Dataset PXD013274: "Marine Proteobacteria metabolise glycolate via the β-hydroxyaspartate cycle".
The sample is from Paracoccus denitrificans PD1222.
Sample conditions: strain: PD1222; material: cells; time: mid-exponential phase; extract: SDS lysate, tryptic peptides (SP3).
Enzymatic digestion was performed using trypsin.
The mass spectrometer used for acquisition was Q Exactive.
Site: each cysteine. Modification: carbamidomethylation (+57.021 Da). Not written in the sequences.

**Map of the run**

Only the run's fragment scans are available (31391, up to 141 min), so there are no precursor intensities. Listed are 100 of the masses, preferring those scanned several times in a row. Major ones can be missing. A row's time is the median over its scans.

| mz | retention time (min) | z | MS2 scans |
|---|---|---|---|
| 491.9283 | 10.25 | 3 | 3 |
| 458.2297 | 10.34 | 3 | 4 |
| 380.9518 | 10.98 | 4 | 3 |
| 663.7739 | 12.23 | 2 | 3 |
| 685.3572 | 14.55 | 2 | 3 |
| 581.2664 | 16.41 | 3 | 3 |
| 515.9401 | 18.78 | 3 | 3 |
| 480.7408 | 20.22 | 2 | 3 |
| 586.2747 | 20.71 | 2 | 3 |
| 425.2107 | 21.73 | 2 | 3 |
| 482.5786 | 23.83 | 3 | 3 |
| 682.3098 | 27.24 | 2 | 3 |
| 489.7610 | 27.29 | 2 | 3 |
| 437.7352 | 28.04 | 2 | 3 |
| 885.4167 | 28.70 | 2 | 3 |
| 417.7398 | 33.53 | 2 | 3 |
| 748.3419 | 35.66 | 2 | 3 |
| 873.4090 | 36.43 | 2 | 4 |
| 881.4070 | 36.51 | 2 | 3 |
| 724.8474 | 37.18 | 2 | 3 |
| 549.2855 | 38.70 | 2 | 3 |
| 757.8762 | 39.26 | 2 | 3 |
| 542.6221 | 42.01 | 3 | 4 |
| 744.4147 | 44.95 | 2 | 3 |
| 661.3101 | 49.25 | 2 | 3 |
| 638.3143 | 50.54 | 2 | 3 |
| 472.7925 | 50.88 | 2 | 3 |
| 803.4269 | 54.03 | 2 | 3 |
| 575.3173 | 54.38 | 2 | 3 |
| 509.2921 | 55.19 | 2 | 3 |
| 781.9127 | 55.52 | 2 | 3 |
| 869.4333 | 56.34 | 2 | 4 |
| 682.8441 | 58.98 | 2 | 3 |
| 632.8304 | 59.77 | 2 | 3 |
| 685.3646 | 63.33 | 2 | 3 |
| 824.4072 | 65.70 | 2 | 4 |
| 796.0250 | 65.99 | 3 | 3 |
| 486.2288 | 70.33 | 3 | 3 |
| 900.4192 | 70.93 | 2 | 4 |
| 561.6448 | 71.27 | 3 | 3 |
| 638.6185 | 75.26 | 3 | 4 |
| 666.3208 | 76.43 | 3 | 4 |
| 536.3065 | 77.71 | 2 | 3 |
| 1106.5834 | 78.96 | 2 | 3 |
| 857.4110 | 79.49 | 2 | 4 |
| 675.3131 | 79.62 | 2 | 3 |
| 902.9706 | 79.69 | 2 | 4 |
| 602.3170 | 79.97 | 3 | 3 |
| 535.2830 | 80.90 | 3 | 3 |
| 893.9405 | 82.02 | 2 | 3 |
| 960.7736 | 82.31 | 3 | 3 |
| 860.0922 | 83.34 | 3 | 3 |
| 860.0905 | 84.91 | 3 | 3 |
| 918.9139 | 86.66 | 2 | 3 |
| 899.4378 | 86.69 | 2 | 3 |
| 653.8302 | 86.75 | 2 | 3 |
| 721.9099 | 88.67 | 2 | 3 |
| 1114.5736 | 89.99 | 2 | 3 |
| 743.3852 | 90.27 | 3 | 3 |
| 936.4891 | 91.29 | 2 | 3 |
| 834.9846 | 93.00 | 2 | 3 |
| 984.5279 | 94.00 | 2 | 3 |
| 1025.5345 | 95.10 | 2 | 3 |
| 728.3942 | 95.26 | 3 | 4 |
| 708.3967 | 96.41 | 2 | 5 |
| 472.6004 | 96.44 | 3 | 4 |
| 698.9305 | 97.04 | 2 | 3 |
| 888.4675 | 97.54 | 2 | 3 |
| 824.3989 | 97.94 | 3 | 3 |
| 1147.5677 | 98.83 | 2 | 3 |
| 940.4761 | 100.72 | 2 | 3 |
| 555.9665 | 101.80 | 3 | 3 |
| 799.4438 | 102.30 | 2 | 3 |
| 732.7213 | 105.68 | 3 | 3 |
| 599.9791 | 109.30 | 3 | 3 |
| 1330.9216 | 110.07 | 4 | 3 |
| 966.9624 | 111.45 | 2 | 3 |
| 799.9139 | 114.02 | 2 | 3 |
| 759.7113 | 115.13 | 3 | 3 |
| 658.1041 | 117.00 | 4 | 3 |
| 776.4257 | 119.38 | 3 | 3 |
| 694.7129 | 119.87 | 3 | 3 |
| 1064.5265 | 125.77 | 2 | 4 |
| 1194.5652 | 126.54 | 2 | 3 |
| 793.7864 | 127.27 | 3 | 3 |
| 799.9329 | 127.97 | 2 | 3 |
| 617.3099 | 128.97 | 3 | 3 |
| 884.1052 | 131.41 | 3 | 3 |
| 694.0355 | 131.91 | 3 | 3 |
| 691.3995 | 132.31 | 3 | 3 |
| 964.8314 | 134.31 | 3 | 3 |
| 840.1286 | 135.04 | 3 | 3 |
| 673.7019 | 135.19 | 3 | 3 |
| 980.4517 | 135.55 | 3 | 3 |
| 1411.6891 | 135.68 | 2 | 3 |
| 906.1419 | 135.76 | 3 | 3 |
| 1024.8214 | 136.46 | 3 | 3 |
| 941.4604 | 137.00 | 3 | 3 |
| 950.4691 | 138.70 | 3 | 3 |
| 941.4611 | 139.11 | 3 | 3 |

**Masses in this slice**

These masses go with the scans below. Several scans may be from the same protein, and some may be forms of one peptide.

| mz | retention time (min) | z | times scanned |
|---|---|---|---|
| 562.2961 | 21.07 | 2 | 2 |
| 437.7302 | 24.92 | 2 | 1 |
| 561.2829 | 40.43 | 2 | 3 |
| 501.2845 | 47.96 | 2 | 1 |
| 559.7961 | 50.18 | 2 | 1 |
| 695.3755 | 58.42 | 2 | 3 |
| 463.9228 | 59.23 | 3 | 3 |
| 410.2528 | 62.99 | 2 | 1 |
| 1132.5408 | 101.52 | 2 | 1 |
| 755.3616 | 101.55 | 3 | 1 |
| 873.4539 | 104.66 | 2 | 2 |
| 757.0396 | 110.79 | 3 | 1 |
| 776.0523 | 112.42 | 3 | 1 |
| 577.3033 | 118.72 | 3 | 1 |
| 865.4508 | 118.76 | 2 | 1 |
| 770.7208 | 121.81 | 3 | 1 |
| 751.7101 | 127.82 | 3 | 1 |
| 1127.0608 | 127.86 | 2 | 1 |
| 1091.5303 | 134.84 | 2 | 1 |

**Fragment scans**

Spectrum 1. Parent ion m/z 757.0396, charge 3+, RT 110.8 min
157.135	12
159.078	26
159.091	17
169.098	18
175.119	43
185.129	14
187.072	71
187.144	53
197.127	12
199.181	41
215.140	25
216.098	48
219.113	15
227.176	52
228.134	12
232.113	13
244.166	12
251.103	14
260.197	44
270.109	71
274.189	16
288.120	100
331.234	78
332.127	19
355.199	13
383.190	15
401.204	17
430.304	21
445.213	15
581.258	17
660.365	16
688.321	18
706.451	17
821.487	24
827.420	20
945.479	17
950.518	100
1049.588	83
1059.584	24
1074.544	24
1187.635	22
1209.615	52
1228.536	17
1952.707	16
Fragment assignments: 260.197 = y2 +LK, 331.234 = y3 +A, 430.304 = y4 +V, 706.451 = y6 +YL, 950.518 = y8 +ED, 1049.588 = y9 +V, 1209.615 = y10 +C, 827.420 = y14 2+, 187.072 = b2 +GE, 288.120 = b3 +T, 401.204 = b4 +I, 270.109 = b3-H2O, 383.190 = b4-H2O, 159.078 = a2, 157.135 = internal AL-CO, 185.129 = internal AL, 187.144 = internal TI-CO, 197.127 = internal TI-H2O, 215.140 = internal TI, 216.098 = internal NT, 228.134 = internal IN, 332.127 = internal PSM[+15.9949], 445.213 = internal PSM[+15.9949]L
Best candidate: GETINTPSM[+15.9949]LCVEDYLVALK 99%
Protein: phosphoserine transaminase (Pden_0813, A1B081)

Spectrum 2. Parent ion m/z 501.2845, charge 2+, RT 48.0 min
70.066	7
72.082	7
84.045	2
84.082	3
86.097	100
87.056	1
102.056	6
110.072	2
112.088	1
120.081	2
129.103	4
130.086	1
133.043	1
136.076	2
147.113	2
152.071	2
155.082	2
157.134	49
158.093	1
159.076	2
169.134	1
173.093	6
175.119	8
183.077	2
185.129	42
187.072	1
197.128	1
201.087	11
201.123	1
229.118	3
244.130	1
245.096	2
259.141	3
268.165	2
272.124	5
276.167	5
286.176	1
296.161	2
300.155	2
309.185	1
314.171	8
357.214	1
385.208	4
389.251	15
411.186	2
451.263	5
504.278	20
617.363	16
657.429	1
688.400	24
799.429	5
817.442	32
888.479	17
Fragment assignments: 175.119 = y1 +R, 276.167 = y2 +T, 389.251 = y3 +L, 504.278 = y4 +D, 617.363 = y5 +I, 309.185 = y5 2+, 688.400 = y6 +A, 817.442 = y7 +E, 888.479 = y8 +A, 185.129 = b2 +LA, 314.171 = b3 +E, 385.208 = b4 +A, 158.093 = y1-NH3, 259.141 = y2-NH3, 244.130 = y4-NH3 2+, 799.429 = y7-H2O, 296.161 = b3-H2O, 157.134 = a2, 286.176 = a3, 357.214 = a4, 173.093 = internal AE-CO, 183.077 = internal AE-H2O, 201.087 = internal AE, 201.123 = internal ID-CO, 229.118 = internal ID, 272.124 = internal AEA, 300.155 = internal AID, 84.045 = E-H2O immonium, 86.097 = L/I immonium, 102.056 = E immonium, 112.088 = R-NH3 immonium
Best candidate: LAEAIDLTR 99%
Protein: phosphoserine transaminase (Pden_0813, A1B081)

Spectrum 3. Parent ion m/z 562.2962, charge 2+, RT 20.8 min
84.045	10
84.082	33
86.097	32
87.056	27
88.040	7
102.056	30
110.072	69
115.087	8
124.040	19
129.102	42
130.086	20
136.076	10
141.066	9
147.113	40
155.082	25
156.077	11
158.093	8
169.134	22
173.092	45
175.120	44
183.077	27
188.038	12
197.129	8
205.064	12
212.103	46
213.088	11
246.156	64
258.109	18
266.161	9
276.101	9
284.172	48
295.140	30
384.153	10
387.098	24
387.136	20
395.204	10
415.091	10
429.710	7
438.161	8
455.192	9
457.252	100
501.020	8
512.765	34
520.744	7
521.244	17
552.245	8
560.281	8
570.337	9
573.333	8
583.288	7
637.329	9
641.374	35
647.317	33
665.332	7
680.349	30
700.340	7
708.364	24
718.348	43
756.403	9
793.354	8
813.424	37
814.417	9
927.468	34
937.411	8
Fragment assignments: 175.120 = y1 +R, 457.252 = y4 +PAN, 570.337 = y5 +I, 641.374 = y6 +A, 756.403 = y7 +D, 813.424 = y8 +G, 927.468 = y9 +N, 512.765 = y10 2+ +P, 197.129 = b2 +VP, 158.093 = y1-NH3, 169.134 = a2, 384.153 = internal PNGD, 455.192 = internal PNGDA, 86.097 = L/I immonium, 87.056 = N immonium, 88.040 = D immonium
Best candidate: VPNGDAIPANR 99%
Protein: phosphoserine transaminase (Pden_0813, A1B081)

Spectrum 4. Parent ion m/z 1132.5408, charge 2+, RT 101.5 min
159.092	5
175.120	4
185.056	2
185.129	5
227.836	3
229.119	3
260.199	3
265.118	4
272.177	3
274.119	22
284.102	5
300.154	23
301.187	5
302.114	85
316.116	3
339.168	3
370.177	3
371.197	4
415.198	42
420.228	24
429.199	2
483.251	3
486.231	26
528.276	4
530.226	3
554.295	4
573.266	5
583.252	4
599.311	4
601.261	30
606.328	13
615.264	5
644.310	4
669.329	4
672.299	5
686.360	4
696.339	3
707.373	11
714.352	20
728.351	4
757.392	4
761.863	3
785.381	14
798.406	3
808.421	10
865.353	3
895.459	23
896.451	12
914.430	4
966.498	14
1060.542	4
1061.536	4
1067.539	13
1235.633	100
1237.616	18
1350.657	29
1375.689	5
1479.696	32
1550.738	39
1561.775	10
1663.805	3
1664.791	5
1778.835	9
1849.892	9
Fragment assignments: 260.199 = y2 +LK, 420.228 = y3 +C, 606.328 = y5 +SV, 707.373 = y6 +T, 808.421 = y7 +T, 895.459 = y8 +S, 966.498 = y9 +A, 1067.539 = y10 +T, 1235.633 = y12 +PA, 1350.657 = y13 +D, 1479.696 = y14 +E, 1550.738 = y15 +A, 1663.805 = y16 +L, 1778.835 = y17 +D, 1849.892 = y18 +A, 302.114 = b2 +DW, 415.198 = b3 +I, 486.231 = b4 +A, 601.261 = b5 +D, 714.352 = b6 +L, 785.381 = b7 +A, 914.430 = b8 +E, 284.102 = b2-H2O, 583.252 = b5-H2O, 696.339 = b6-H2O, 274.119 = a2, 573.266 = a5, 757.392 = a7, 185.129 = internal IA, 229.119 = internal DL, 300.154 = internal IAD, 316.116 = internal AED, 429.199 = internal DLAE, 159.092 = W immonium
Best candidate: DWIADLAEDPATASTTSVCLK 99%
Protein: phosphoserine transaminase (Pden_0813, A1B081)

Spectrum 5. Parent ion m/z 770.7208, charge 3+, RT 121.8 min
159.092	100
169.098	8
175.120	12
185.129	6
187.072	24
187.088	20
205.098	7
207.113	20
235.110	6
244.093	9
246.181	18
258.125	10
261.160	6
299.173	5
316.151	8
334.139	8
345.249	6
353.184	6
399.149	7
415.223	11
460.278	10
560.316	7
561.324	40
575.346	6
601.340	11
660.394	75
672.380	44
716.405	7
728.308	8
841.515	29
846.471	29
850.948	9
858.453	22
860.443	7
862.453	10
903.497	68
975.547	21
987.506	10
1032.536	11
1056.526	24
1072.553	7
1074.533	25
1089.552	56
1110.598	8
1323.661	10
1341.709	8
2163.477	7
Fragment assignments: 246.181 = y2 +VK, 345.249 = y3 +V, 460.278 = y4 +D, 561.324 = y5 +T, 660.394 = y6 +V, 846.471 = y7 +W, 903.497 = y8 +G, 1032.536 = y9 +E, 1089.552 = y10 +G, 1323.661 = y12 +SF, 601.340 = b5, 672.380 = b6 +A, 858.453 = b7 +W, 987.506 = b8 +E, 1074.533 = b9 +S, 415.223 = y7-NH3 2+, 1056.526 = b9-H2O, 185.129 = internal LA, 187.072 = internal GE, 205.098 = internal FG, 207.113 = internal SF-CO, 235.110 = internal SF, 244.093 = internal GEG, 258.125 = internal AW, 316.151 = internal VTD, 334.139 = internal FGE, 159.092 = W immonium
Best candidate: KVEMLAWESFGEGWVTDVVK 99%
Protein: phosphoserine transaminase (Pden_0813, A1B081)

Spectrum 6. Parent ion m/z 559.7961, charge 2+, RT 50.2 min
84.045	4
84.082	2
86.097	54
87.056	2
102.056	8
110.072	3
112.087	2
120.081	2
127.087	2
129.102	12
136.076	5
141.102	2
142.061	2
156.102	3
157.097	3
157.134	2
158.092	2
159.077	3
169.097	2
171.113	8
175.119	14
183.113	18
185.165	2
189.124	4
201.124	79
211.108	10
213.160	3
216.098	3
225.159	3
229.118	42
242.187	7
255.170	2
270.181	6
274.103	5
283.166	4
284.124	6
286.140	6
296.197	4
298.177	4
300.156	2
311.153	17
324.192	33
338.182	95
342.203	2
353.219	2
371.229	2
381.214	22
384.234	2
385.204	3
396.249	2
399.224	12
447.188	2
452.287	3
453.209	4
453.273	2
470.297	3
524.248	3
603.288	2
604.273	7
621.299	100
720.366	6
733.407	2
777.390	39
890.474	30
Fragment assignments: 175.119 = y1 +R, 338.182 = y2 +Y, 453.209 = y3 +D, 524.248 = y4 +A, 621.299 = y5 +P, 311.153 = y5 2+, 720.366 = y6 +V, 777.390 = y7 +G, 890.474 = y8 +L, 229.118 = b2 +EV, 342.203 = b3 +L, 399.224 = b4 +G, 158.092 = y1-NH3, 603.288 = y5-H2O, 604.273 = y5-NH3, 211.108 = b2-H2O, 324.192 = b3-H2O, 381.214 = b4-H2O, 102.056 = a1, 201.124 = a2, 371.229 = a4, 129.102 = internal GV-CO, 141.102 = internal PA-CO, 157.097 = internal GV, 169.097 = internal PA, 171.113 = internal LG, 185.165 = internal VL-CO, 213.160 = internal VL, 270.181 = internal VLG, 284.124 = internal PAD, 447.188 = internal PADY, 84.045 = E-H2O immonium, 86.097 = L/I immonium, 112.087 = R-NH3 immonium, 136.076 = Y immonium
Best candidate: EVLGVPADYR 99%
Protein: phosphoserine transaminase (Pden_0813, A1B081)

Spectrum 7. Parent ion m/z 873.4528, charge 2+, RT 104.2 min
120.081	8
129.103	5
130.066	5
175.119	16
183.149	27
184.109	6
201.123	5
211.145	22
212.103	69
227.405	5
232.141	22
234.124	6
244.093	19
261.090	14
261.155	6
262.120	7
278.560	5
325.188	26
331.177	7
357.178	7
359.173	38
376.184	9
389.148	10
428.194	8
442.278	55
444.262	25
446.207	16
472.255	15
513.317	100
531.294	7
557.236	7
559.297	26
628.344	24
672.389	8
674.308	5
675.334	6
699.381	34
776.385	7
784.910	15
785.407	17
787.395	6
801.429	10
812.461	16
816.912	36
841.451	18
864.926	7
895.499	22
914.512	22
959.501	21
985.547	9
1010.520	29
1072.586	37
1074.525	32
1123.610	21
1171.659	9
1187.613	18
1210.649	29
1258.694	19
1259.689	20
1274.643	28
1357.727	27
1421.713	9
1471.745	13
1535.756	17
Fragment assignments: 175.119 = y1 +R, 232.141 = y2 +G, 442.278 = y4 +PL, 513.317 = y5 +A, 628.344 = y6 +D, 699.381 = y7 +A, 812.461 = y8 +L, 959.501 = y9 +M[+15.9949], 1074.525 = y10 +D, 1187.613 = y11 +L, 1274.643 = y12 +S, 1421.713 = y13 +F, 1535.756 = y14 +N, 816.912 = y15 2+ +P, 211.145 = b2 +IP, 325.188 = b3 +N, 472.255 = b4 +F, 787.395 = b7 +SLD, 895.499 = y9-CH4SO, 1123.610 = y11-CH4SO, 1210.649 = y12-CH4SO, 784.910 = y15-CH4SO 2+, 183.149 = a2, 444.262 = a4, 841.451 = p-CH4SO 2+, 184.109 = internal PN-CO, 201.123 = internal SL, 212.103 = internal PN, 234.124 = internal NF-CO, 262.120 = internal NF, 359.173 = internal PNF, 446.207 = internal PNFS, 120.081 = F immonium, 785.407 = y15-CH4SO 2+ iso1
Best candidate: IPNFSLDM[+15.9949]LADAPLGR 99%
Protein: phosphoserine transaminase (Pden_0813, A1B081)

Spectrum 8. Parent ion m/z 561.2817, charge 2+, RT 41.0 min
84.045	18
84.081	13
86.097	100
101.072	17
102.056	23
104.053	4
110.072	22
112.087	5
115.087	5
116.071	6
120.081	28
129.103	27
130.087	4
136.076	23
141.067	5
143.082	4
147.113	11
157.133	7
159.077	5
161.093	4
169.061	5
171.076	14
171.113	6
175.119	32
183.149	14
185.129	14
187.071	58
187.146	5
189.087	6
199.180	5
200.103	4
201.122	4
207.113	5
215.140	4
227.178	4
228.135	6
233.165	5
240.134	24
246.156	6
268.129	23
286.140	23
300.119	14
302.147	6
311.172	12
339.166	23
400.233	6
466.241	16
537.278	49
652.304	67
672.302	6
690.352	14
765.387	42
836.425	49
Fragment assignments: 175.119 = y1 +R, 466.241 = y4 +GAY, 537.278 = y5 +A, 652.304 = y6 +D, 765.387 = y7 +L, 836.425 = y8 +A, 187.071 = b2 +EG, 286.140 = b3 +V, 169.061 = b2-H2O, 268.129 = b3-H2O, 339.166 = b4-H2O, 102.056 = a1, 159.077 = a2, 157.133 = internal AL-CO, 171.113 = internal VA, 185.129 = internal AL, 200.103 = internal AGA, 228.135 = internal GVA, 84.045 = E-H2O immonium, 86.097 = L/I immonium, 112.087 = R-NH3 immonium, 136.076 = Y immonium
Best candidate: EGVALDAGAYR 99%
Protein: phosphoserine transaminase (Pden_0813, A1B081)

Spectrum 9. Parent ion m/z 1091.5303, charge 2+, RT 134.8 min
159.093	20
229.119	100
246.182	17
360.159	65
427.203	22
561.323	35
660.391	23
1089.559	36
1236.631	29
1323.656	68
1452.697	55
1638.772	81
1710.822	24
Relative to scan 5, the neutral mass is about 128.09 Da lighter. Recurring here: scan 5's y2, y5, y6, y10 and y12.
Fragment assignments: 246.182 = y2 +VK, 561.323 = y5 +TDV, 660.391 = y6 +V, 1089.559 = y10, 1236.631 = y11 +F, 1323.656 = y12 +S, 1452.697 = y13 +E, 1638.772 = y14 +W, 229.119 = b2 +VE, 360.159 = b3 +M, 159.093 = W immonium
Best candidate: VEMLAWESFGEGWVTDVVK 99%
Protein: phosphoserine transaminase (Pden_0813, A1B081)

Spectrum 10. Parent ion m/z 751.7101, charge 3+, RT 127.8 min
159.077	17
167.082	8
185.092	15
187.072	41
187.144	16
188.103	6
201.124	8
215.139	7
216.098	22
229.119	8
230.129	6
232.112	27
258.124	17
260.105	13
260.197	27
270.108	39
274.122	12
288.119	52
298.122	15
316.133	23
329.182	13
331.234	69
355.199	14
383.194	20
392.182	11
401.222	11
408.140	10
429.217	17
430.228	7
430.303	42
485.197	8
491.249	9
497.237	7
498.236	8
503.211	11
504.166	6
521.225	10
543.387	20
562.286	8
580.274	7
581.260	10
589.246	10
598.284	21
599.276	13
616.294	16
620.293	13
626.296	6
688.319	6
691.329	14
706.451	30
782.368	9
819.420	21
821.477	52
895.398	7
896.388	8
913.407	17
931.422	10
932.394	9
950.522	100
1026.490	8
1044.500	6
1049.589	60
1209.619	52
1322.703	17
Relative to scan 1, the neutral mass is about 15.99 Da lighter. Shared peaks include scan 1's b3, y2, y3, y4, y6, y8, y9 and y10. Moved by the same mass, divided by the ion's charge: that scan's y14 2+ to 819.420.
Fragment assignments: 260.197 = y2 +LK, 331.234 = y3 +A, 430.303 = y4 +V, 543.387 = y5 +L, 706.451 = y6 +Y, 821.477 = y7 +D, 950.522 = y8 +E, 1049.589 = y9 +V, 1209.619 = y10 +C, 1322.703 = y11 +L, 819.420 = y14 2+ +PSM, 187.072 = b2 +GE, 288.119 = b3 +T, 616.294 = b6 +INT, 931.422 = b9 +PSM, 1044.500 = b10 +L, 270.108 = b3-H2O, 383.194 = b4-H2O, 497.237 = b5-H2O, 598.284 = b6-H2O, 782.368 = b8-H2O, 913.407 = b9-H2O, 1026.490 = b10-H2O, 159.077 = a2, 167.082 = internal PS-H2O, 185.092 = internal PS, 187.144 = internal TI-CO, 188.103 = internal NT-CO, 201.124 = internal VE-CO, 215.139 = internal TI, 216.098 = internal NT, 229.119 = internal VE, 232.112 = internal CV-CO, 260.105 = internal CV, 274.122 = internal LC, 298.122 = internal PSM-H2O, 316.133 = internal PSM, 329.182 = internal TIN, 392.182 = internal DYL, 408.140 = internal EDY, 429.217 = internal PSML, 430.228 = internal TINT, 491.249 = internal DYLV, 521.225 = internal EDYL, 589.246 = internal PSMLC, 688.319 = internal PSMLCV
Best candidate: GETINTPSMLCVEDYLVALK 99%
Protein: phosphoserine transaminase (Pden_0813, A1B081)

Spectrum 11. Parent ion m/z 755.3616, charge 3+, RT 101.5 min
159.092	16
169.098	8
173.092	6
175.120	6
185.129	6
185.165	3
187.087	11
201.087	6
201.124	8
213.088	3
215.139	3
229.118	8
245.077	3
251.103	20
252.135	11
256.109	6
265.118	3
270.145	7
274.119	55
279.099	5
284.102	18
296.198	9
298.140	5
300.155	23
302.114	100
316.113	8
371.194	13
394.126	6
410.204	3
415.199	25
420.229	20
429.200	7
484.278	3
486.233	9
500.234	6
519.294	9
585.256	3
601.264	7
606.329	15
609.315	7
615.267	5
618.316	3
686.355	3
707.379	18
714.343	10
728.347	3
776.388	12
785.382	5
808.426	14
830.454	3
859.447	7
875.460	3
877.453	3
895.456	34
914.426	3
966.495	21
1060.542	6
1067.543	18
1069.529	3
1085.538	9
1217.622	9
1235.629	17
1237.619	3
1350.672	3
The same neutral mass as scan 4, at another charge and at about the same time. Recurring here: scan 4's y5, y6, y7, y8, y9, y10, y12 and y13.
Fragment assignments: 420.229 = y3 +CLK, 519.294 = y4 +V, 606.329 = y5 +S, 707.379 = y6 +T, 808.426 = y7 +T, 895.456 = y8 +S, 966.495 = y9 +A, 1067.543 = y10 +T, 1235.629 = y12 +PA, 618.316 = y12 2+, 1350.672 = y13 +D, 302.114 = b2 +DW, 415.199 = b3 +I, 486.233 = b4 +A, 601.264 = b5 +D, 714.343 = b6 +L, 785.382 = b7 +A, 914.426 = b8 +E, 877.453 = y8-H2O, 1217.622 = y12-H2O, 609.315 = y12-H2O 2+, 284.102 = b2-H2O, 274.119 = a2, 686.355 = a6, 169.098 = internal PA, 173.092 = internal AT, 185.129 = internal IA, 201.087 = internal AE, 201.124 = internal DL-CO, 213.088 = internal DP, 229.118 = internal DL, 245.077 = internal ED, 252.135 = internal PAT-H2O, 270.145 = internal PAT, 300.155 = internal IAD, 316.113 = internal AED, 371.194 = internal ADLA, 429.200 = internal DLAE, 159.092 = W immonium
Best candidate: DWIADLAEDPATASTTSVCLK 99%
Protein: phosphoserine transaminase (Pden_0813, A1B081)

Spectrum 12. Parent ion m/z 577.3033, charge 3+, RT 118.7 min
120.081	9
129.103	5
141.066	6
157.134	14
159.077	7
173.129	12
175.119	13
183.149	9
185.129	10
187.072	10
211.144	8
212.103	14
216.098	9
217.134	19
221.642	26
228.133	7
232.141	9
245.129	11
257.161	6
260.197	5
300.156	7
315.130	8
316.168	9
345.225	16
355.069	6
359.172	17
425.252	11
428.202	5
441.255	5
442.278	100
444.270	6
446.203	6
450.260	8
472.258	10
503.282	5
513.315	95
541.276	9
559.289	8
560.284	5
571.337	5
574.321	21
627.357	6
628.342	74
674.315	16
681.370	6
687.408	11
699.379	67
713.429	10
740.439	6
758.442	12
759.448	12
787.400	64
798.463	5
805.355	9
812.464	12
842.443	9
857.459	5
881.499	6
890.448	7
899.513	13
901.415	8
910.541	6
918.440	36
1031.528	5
Compared with scan 7, this peptide measures about 16.00 Da lighter. The peaks in common include scan 7's b7, y1, y2, y4, y5, y6, y7 and y8.
Fragment assignments: 175.119 = y1 +R, 232.141 = y2 +G, 345.225 = y3 +L, 442.278 = y4 +P, 221.642 = y4 2+, 513.315 = y5 +A, 257.161 = y5 2+, 628.342 = y6 +D, 699.379 = y7 +A, 812.464 = y8 +L, 211.144 = b2 +IP, 472.258 = b4 +NF, 559.289 = b5 +S, 787.400 = b7 +LD, 918.440 = b8 +M, 1031.528 = b9 +L, 425.252 = y4-NH3, 681.370 = y7-H2O, 541.276 = b5-H2O, 901.415 = b8-NH3, 183.149 = a2, 890.448 = a8, 157.134 = internal LA-CO, 159.077 = internal AD-CO, 185.129 = internal LA, 187.072 = internal AD, 212.103 = internal PN, 300.156 = internal LAD, 316.168 = internal MLA, 359.172 = internal PNF, 446.203 = internal PNFS, 674.315 = internal PNFSLD, 120.081 = F immonium
Best candidate: IPNFSLDMLADAPLGR 99%
Protein: phosphoserine transaminase (Pden_0813, A1B081)
Likely also present: IGLGMLTGGGLALANELK/3 at m/z 576.66, with 260.197 = y2, 503.282 = y4, 574.321 = y5, 687.408 = y6, 758.442 = y7, 857.459 = b10

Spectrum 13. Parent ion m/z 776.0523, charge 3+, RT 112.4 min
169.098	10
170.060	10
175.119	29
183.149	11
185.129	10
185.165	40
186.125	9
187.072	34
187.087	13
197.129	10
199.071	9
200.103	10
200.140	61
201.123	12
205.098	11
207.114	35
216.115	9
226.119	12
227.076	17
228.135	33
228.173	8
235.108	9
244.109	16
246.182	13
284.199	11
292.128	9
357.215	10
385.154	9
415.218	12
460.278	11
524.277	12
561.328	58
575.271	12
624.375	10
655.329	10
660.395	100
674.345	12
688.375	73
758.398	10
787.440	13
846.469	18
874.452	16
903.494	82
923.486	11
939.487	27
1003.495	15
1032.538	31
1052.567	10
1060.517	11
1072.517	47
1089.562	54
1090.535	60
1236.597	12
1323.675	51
Relative to scan 5, this peptide measures about 15.99 Da heavier. Recurring here: scan 5's y4, y5, y6, y7, y8, y9, y10 and y12. Shifted by that mass: that scan's b6 to 688.375, b7 to 874.452, b8 to 1003.495, b9 to 1090.535.
Fragment assignments: 246.182 = y2 +VK, 460.278 = y4 +DV, 561.328 = y5 +T, 660.395 = y6 +V, 846.469 = y7 +W, 903.494 = y8 +G, 1032.538 = y9 +E, 1089.562 = y10 +G, 1323.675 = y12 +SF, 228.173 = b2 +KV, 357.215 = b3 +E, 688.375 = b6 +M[+15.9949]LA, 874.452 = b7 +W, 1003.495 = b8 +E, 1090.535 = b9 +S, 624.375 = b6-CH4SO, 1072.517 = b9-H2O, 185.129 = internal LA, 187.072 = internal GE, 201.123 = internal VT, 205.098 = internal FG, 207.114 = internal SF-CO, 216.115 = internal GW-CO, 235.108 = internal SF, 244.109 = internal GW, 292.128 = internal SFG, 415.218 = internal VTDV
Best candidate: KVEM[+15.9949]LAWESFGEGWVTDVVK 99%
Protein: phosphoserine transaminase (Pden_0813, A1B081)

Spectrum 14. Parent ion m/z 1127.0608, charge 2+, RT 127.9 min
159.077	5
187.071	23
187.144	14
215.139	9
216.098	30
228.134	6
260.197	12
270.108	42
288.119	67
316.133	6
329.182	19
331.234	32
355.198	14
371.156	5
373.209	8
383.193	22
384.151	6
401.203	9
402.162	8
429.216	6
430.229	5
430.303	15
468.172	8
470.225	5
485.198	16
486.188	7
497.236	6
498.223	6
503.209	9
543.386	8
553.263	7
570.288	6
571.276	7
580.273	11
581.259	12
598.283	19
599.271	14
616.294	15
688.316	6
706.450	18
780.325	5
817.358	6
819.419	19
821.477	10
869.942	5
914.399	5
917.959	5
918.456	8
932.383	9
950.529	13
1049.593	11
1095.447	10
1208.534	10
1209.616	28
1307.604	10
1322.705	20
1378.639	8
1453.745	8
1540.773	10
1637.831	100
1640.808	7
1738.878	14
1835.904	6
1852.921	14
The same neutral mass as scan 10, in a different charge state and at about the same time. Recurring here: scan 10's y4, y5, y6, y7, y9, y10, y11 and y14 2+.
Fragment assignments: 260.197 = y2 +LK, 331.234 = y3 +A, 430.303 = y4 +V, 543.386 = y5 +L, 706.450 = y6 +Y, 821.477 = y7 +D, 1049.593 = y9 +VE, 1209.616 = y10 +C, 1322.705 = y11 +L, 1453.745 = y12 +M, 1540.773 = y13 +S, 1637.831 = y14 +P, 819.419 = y14 2+, 1738.878 = y15 +T, 869.942 = y15 2+, 1852.921 = y16 +N, 187.071 = b2 +GE, 288.119 = b3 +T, 401.203 = b4 +I, 616.294 = b6 +NT, 1835.904 = y16-NH3, 917.959 = y16-H2O 2+, 918.456 = y16-NH3 2+, 270.108 = b3-H2O, 383.193 = b4-H2O, 497.236 = b5-H2O, 498.223 = b5-NH3, 598.283 = b6-H2O, 599.271 = b6-NH3, 914.399 = b9-NH3, 159.077 = a2, 373.209 = a4, 187.144 = internal TI-CO, 215.139 = internal TI, 216.098 = internal NT, 228.134 = internal IN, 316.133 = internal PSM, 329.182 = internal TIN, 429.216 = internal PSML, 430.229 = internal TINT, 688.316 = internal PSMLCV
Best candidate: GETINTPSMLCVEDYLVALK 99%
Protein: phosphoserine transaminase (Pden_0813, A1B081)

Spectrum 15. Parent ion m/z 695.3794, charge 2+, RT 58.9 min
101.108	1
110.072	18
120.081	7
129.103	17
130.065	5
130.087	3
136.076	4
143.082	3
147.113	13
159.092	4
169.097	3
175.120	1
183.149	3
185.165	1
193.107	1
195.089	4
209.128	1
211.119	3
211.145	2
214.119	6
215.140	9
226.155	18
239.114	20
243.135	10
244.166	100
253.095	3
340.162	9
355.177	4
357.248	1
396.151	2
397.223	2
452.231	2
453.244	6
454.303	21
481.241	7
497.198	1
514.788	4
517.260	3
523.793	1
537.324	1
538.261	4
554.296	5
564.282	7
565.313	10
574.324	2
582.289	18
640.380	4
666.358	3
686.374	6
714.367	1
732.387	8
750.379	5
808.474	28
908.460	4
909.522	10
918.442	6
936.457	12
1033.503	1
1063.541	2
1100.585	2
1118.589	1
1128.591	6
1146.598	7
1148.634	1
Fragment assignments: 147.113 = y1 +K, 244.166 = y2 +P, 357.248 = y3 +L, 454.303 = y4 +P, 640.380 = y5 +W, 808.474 = y7 +PA, 909.522 = y8 +T, 523.793 = y9 2+ +H, 243.135 = b2 +LE, 481.241 = b4 +TH, 582.289 = b5 +T, 750.379 = b7 +PA, 936.457 = b8 +W, 1033.503 = b9 +P, 517.260 = b9 2+, 1146.598 = b10 +L, 129.103 = y1-H2O, 130.087 = y1-NH3, 226.155 = y2-H2O, 514.788 = y9-H2O 2+, 565.313 = y10-H2O 2+, 564.282 = b5-H2O, 918.442 = b8-H2O, 1128.591 = b10-H2O, 215.140 = a2, 453.244 = a4, 554.296 = a5, 908.460 = a8, 686.374 = p-H2O 2+, 169.097 = internal PA, 183.149 = internal PL-CO, 211.119 = internal TH-CO, 211.145 = internal PL, 239.114 = internal TH, 340.162 = internal THT, 355.177 = internal PAW, 397.223 = internal WPL, 452.231 = internal PAWP, 101.108 = K immonium, 110.072 = H immonium, 159.092 = W immonium
Best candidate: LETHTPAWPLPK 99%
Protein: phosphoserine transaminase (Pden_0813, A1B081)

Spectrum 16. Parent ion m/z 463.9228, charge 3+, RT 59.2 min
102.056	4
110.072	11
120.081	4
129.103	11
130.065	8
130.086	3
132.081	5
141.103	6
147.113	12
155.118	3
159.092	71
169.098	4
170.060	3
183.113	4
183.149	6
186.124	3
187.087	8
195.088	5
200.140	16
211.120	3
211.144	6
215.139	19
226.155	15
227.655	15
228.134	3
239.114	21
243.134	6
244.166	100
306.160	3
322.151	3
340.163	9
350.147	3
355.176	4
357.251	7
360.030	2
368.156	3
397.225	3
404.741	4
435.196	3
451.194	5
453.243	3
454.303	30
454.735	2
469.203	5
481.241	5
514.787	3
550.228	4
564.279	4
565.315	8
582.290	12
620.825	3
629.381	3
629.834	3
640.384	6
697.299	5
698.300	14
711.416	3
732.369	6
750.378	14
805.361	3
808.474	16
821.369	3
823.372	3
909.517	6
Same neutral mass as scan 15, at another charge and at about the same time. Shared peaks include scan 15's b7, y1, y2, y3, y4, y5, y7 and y8.
Fragment assignments: 147.113 = y1 +K, 244.166 = y2 +P, 357.251 = y3 +L, 454.303 = y4 +P, 227.655 = y4 2+, 640.384 = y5 +W, 711.416 = y6 +A, 808.474 = y7 +P, 404.741 = y7 2+, 909.517 = y8 +T, 243.134 = b2 +LE, 481.241 = b4 +TH, 582.290 = b5 +T, 750.378 = b7 +PA, 129.103 = y1-H2O, 130.086 = y1-NH3, 226.155 = y2-H2O, 514.787 = y9-H2O 2+, 565.315 = y10-H2O 2+, 629.834 = y11-H2O 2+, 564.279 = b5-H2O, 732.369 = b7-H2O, 215.139 = a2, 453.243 = a4, 141.103 = internal PA-CO, 169.098 = internal PA, 183.149 = internal PL-CO, 211.120 = internal TH-CO, 211.144 = internal PL, 239.114 = internal TH, 322.151 = internal THT-H2O, 340.163 = internal THT, 350.147 = internal ETH-H2O, 355.176 = internal PAW, 368.156 = internal ETH, 397.225 = internal WPL, 469.203 = internal ETHT, 102.056 = E immonium, 110.072 = H immonium, 159.092 = W immonium
Best candidate: LETHTPAWPLPK 99%
Protein: phosphoserine transaminase (Pden_0813, A1B081)

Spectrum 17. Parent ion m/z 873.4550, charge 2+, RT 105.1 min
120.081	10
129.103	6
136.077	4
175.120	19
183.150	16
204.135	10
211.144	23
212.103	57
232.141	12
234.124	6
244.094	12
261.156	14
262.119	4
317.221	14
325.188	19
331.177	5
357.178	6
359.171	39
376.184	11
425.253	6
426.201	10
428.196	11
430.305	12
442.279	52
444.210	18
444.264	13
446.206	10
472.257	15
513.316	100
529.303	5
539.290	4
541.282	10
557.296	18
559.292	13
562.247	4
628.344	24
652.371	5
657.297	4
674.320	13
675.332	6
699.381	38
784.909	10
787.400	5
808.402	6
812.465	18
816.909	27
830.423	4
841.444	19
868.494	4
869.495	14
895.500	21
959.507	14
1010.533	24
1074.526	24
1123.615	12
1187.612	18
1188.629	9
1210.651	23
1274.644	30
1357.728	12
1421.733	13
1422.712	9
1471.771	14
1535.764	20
The same precursor as scan 7. Shared peaks include scan 7's y7, y8, y9, y10, y11, y12, y14 and y15 2+.
Fragment assignments: 175.120 = y1 +R, 232.141 = y2 +G, 442.279 = y4 +PL, 513.316 = y5 +A, 628.344 = y6 +D, 699.381 = y7 +A, 812.465 = y8 +L, 959.507 = y9 +M[+15.9949], 1074.526 = y10 +D, 1187.612 = y11 +L, 1274.644 = y12 +S, 1535.764 = y14 +NF, 816.909 = y15 2+ +P, 211.144 = b2 +IP, 325.188 = b3 +N, 472.257 = b4 +F, 559.292 = b5 +S, 787.400 = b7 +LD, 425.253 = y4-NH3, 895.500 = y9-CH4SO, 1010.533 = y10-CH4SO, 1123.615 = y11-CH4SO, 1210.651 = y12-CH4SO, 784.909 = y15-CH4SO 2+, 808.402 = y15-NH3 2+, 541.282 = b5-H2O, 183.150 = a2, 444.264 = a4, 212.103 = internal PN, 234.124 = internal NF-CO, 262.119 = internal NF, 359.171 = internal PNF, 446.206 = internal PNFS, 674.320 = internal PNFSLD, 120.081 = F immonium
Best candidate: IPNFSLDM[+15.9949]LADAPLGR 90%
Protein: phosphoserine transaminase (Pden_0813, A1B081)

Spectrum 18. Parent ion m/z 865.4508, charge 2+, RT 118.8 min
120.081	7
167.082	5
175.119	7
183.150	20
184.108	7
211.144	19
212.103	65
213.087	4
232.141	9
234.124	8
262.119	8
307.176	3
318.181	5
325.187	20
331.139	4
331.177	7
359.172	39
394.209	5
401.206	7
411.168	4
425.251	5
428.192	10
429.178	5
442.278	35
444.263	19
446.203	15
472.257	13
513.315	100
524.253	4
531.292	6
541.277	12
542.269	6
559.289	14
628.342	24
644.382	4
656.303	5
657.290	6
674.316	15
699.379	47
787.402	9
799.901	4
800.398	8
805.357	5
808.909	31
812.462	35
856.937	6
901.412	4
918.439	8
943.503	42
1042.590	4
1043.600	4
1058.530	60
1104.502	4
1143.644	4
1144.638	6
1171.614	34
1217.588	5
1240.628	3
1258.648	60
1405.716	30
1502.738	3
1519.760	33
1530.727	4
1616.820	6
Same neutral mass as scan 12, at another charge and at about the same time. Recurring here: scan 12's b8, y1, y2, y4, y5, y6, y7 and y8.
Fragment assignments: 175.119 = y1 +R, 232.141 = y2 +G, 442.278 = y4 +PL, 513.315 = y5 +A, 628.342 = y6 +D, 699.379 = y7 +A, 812.462 = y8 +L, 943.503 = y9 +M, 1058.530 = y10 +D, 1171.614 = y11 +L, 1258.648 = y12 +S, 1405.716 = y13 +F, 1519.760 = y14 +N, 1616.820 = y15 +P, 808.909 = y15 2+, 211.144 = b2 +IP, 325.187 = b3 +N, 472.257 = b4 +F, 559.289 = b5 +S, 787.402 = b7 +LD, 918.439 = b8 +M, 1217.588 = b11 +LAD, 425.251 = y4-NH3, 1240.628 = y12-H2O, 1502.738 = y14-NH3, 799.901 = y15-H2O 2+, 800.398 = y15-NH3 2+, 307.176 = b3-H2O, 541.277 = b5-H2O, 901.412 = b8-NH3, 183.150 = a2, 444.263 = a4, 531.292 = a5, 856.937 = p-NH3 2+, 184.108 = internal PN-CO, 212.103 = internal PN, 234.124 = internal NF-CO, 262.119 = internal NF, 359.172 = internal PNF, 446.203 = internal PNFS, 674.316 = internal PNFSLD, 120.081 = F immonium
Best candidate: IPNFSLDMLADAPLGR 99%
Protein: phosphoserine transaminase (Pden_0813, A1B081)

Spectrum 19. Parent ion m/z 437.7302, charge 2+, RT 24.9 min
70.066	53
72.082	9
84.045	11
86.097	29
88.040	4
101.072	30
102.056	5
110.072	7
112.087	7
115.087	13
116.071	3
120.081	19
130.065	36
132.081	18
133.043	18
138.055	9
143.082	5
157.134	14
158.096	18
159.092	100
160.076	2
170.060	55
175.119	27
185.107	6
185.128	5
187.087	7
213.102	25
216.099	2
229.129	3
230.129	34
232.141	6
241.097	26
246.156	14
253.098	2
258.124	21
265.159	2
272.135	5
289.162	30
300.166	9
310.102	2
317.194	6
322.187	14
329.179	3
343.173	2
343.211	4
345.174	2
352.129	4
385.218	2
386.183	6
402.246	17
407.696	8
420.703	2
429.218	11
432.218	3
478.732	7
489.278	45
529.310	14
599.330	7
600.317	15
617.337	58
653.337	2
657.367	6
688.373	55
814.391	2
Fragment assignments: 175.119 = y1 +R, 232.141 = y2 +G, 289.162 = y3 +G, 402.246 = y4 +L, 489.278 = y5 +S, 617.337 = y6 +Q, 688.373 = y7 +A, 258.124 = b2 +WA, 386.183 = b3 +Q, 272.135 = y3-NH3, 385.218 = y4-NH3, 599.330 = y6-H2O, 600.317 = y6-NH3, 300.166 = y6-H2O 2+, 230.129 = a2, 429.218 = p-NH3 2+, 216.099 = internal QS, 84.045 = Q-NH3 immonium, 86.097 = L/I immonium, 101.072 = Q immonium, 112.087 = R-NH3 immonium, 159.092 = W immonium
Best candidate: WAQSLGGR 99%
Protein: phosphoserine transaminase (Pden_0813, A1B081)

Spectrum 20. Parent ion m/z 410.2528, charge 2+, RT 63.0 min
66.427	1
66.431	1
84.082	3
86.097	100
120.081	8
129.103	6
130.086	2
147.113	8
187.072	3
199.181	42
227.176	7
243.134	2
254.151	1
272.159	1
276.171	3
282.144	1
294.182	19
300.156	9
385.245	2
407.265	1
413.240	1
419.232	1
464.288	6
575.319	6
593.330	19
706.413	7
Fragment assignments: 147.113 = y1 +K, 294.182 = y2 +F, 407.265 = y3 +I, 464.288 = y4 +G, 593.330 = y5 +E, 706.413 = y6 +I, 227.176 = b2 +LI, 413.240 = b4 +EG, 129.103 = y1-H2O, 130.086 = y1-NH3, 276.171 = y2-H2O, 575.319 = y5-H2O, 199.181 = a2, 385.245 = a4, 187.072 = internal EG, 243.134 = internal IE, 282.144 = internal IEG-H2O, 300.156 = internal IEG, 84.082 = K-NH3 immonium, 86.097 = L/I immonium, 120.081 = F immonium
Best candidate: LIEGIFK 99%
Protein: phosphoserine transaminase (Pden_0813, A1B081)

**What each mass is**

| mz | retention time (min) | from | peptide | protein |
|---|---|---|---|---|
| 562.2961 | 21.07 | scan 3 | VPNGDAIPANR | phosphoserine transaminase (A1B081) |
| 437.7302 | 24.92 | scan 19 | WAQSLGGR | phosphoserine transaminase (A1B081) |
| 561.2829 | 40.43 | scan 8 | EGVALDAGAYR | phosphoserine transaminase (A1B081) |
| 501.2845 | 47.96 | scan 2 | LAEAIDLTR | phosphoserine transaminase (A1B081) |
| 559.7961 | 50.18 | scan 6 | EVLGVPADYR | phosphoserine transaminase (A1B081) |
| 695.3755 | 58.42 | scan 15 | LETHTPAWPLPK | phosphoserine transaminase (A1B081) |
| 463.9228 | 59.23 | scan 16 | LETHTPAWPLPK | phosphoserine transaminase (A1B081) |
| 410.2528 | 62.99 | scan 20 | LIEGIFK | phosphoserine transaminase (A1B081) |
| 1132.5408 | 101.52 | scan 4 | DWIADLAEDPATASTTSVCLK | phosphoserine transaminase (A1B081) |
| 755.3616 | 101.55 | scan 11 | DWIADLAEDPATASTTSVCLK | phosphoserine transaminase (A1B081) |
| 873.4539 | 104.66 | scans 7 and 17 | IPNFSLDM[+15.9949]LADAPLGR | phosphoserine transaminase (A1B081) |
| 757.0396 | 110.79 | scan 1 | GETINTPSM[+15.9949]LCVEDYLVALK | phosphoserine transaminase (A1B081) |
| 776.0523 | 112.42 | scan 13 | KVEM[+15.9949]LAWESFGEGWVTDVVK | phosphoserine transaminase (A1B081) |
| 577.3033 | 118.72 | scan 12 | IPNFSLDMLADAPLGR | phosphoserine transaminase (A1B081) |
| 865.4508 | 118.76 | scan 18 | IPNFSLDMLADAPLGR | phosphoserine transaminase (A1B081) |
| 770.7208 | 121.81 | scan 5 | KVEMLAWESFGEGWVTDVVK | phosphoserine transaminase (A1B081) |
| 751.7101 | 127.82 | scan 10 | GETINTPSMLCVEDYLVALK | phosphoserine transaminase (A1B081) |
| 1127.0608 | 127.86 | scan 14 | GETINTPSMLCVEDYLVALK | phosphoserine transaminase (A1B081) |
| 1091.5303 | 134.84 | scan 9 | VEMLAWESFGEGWVTDVVK | phosphoserine transaminase (A1B081) |

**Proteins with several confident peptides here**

- Scans 1, 2, 3, 4, 5, 6, 7, 8, 9, 10, 11, 12, 13, 14, 15, 16, 17, 18, 19 and 20: 12 peptides of phosphoserine transaminase (Pden_0813, A1B081). These scans cover residues 23-38, 49-67, 91-110, 151-161, 213-224, 234-268, 290-310 and 333-343 of its 384 residues.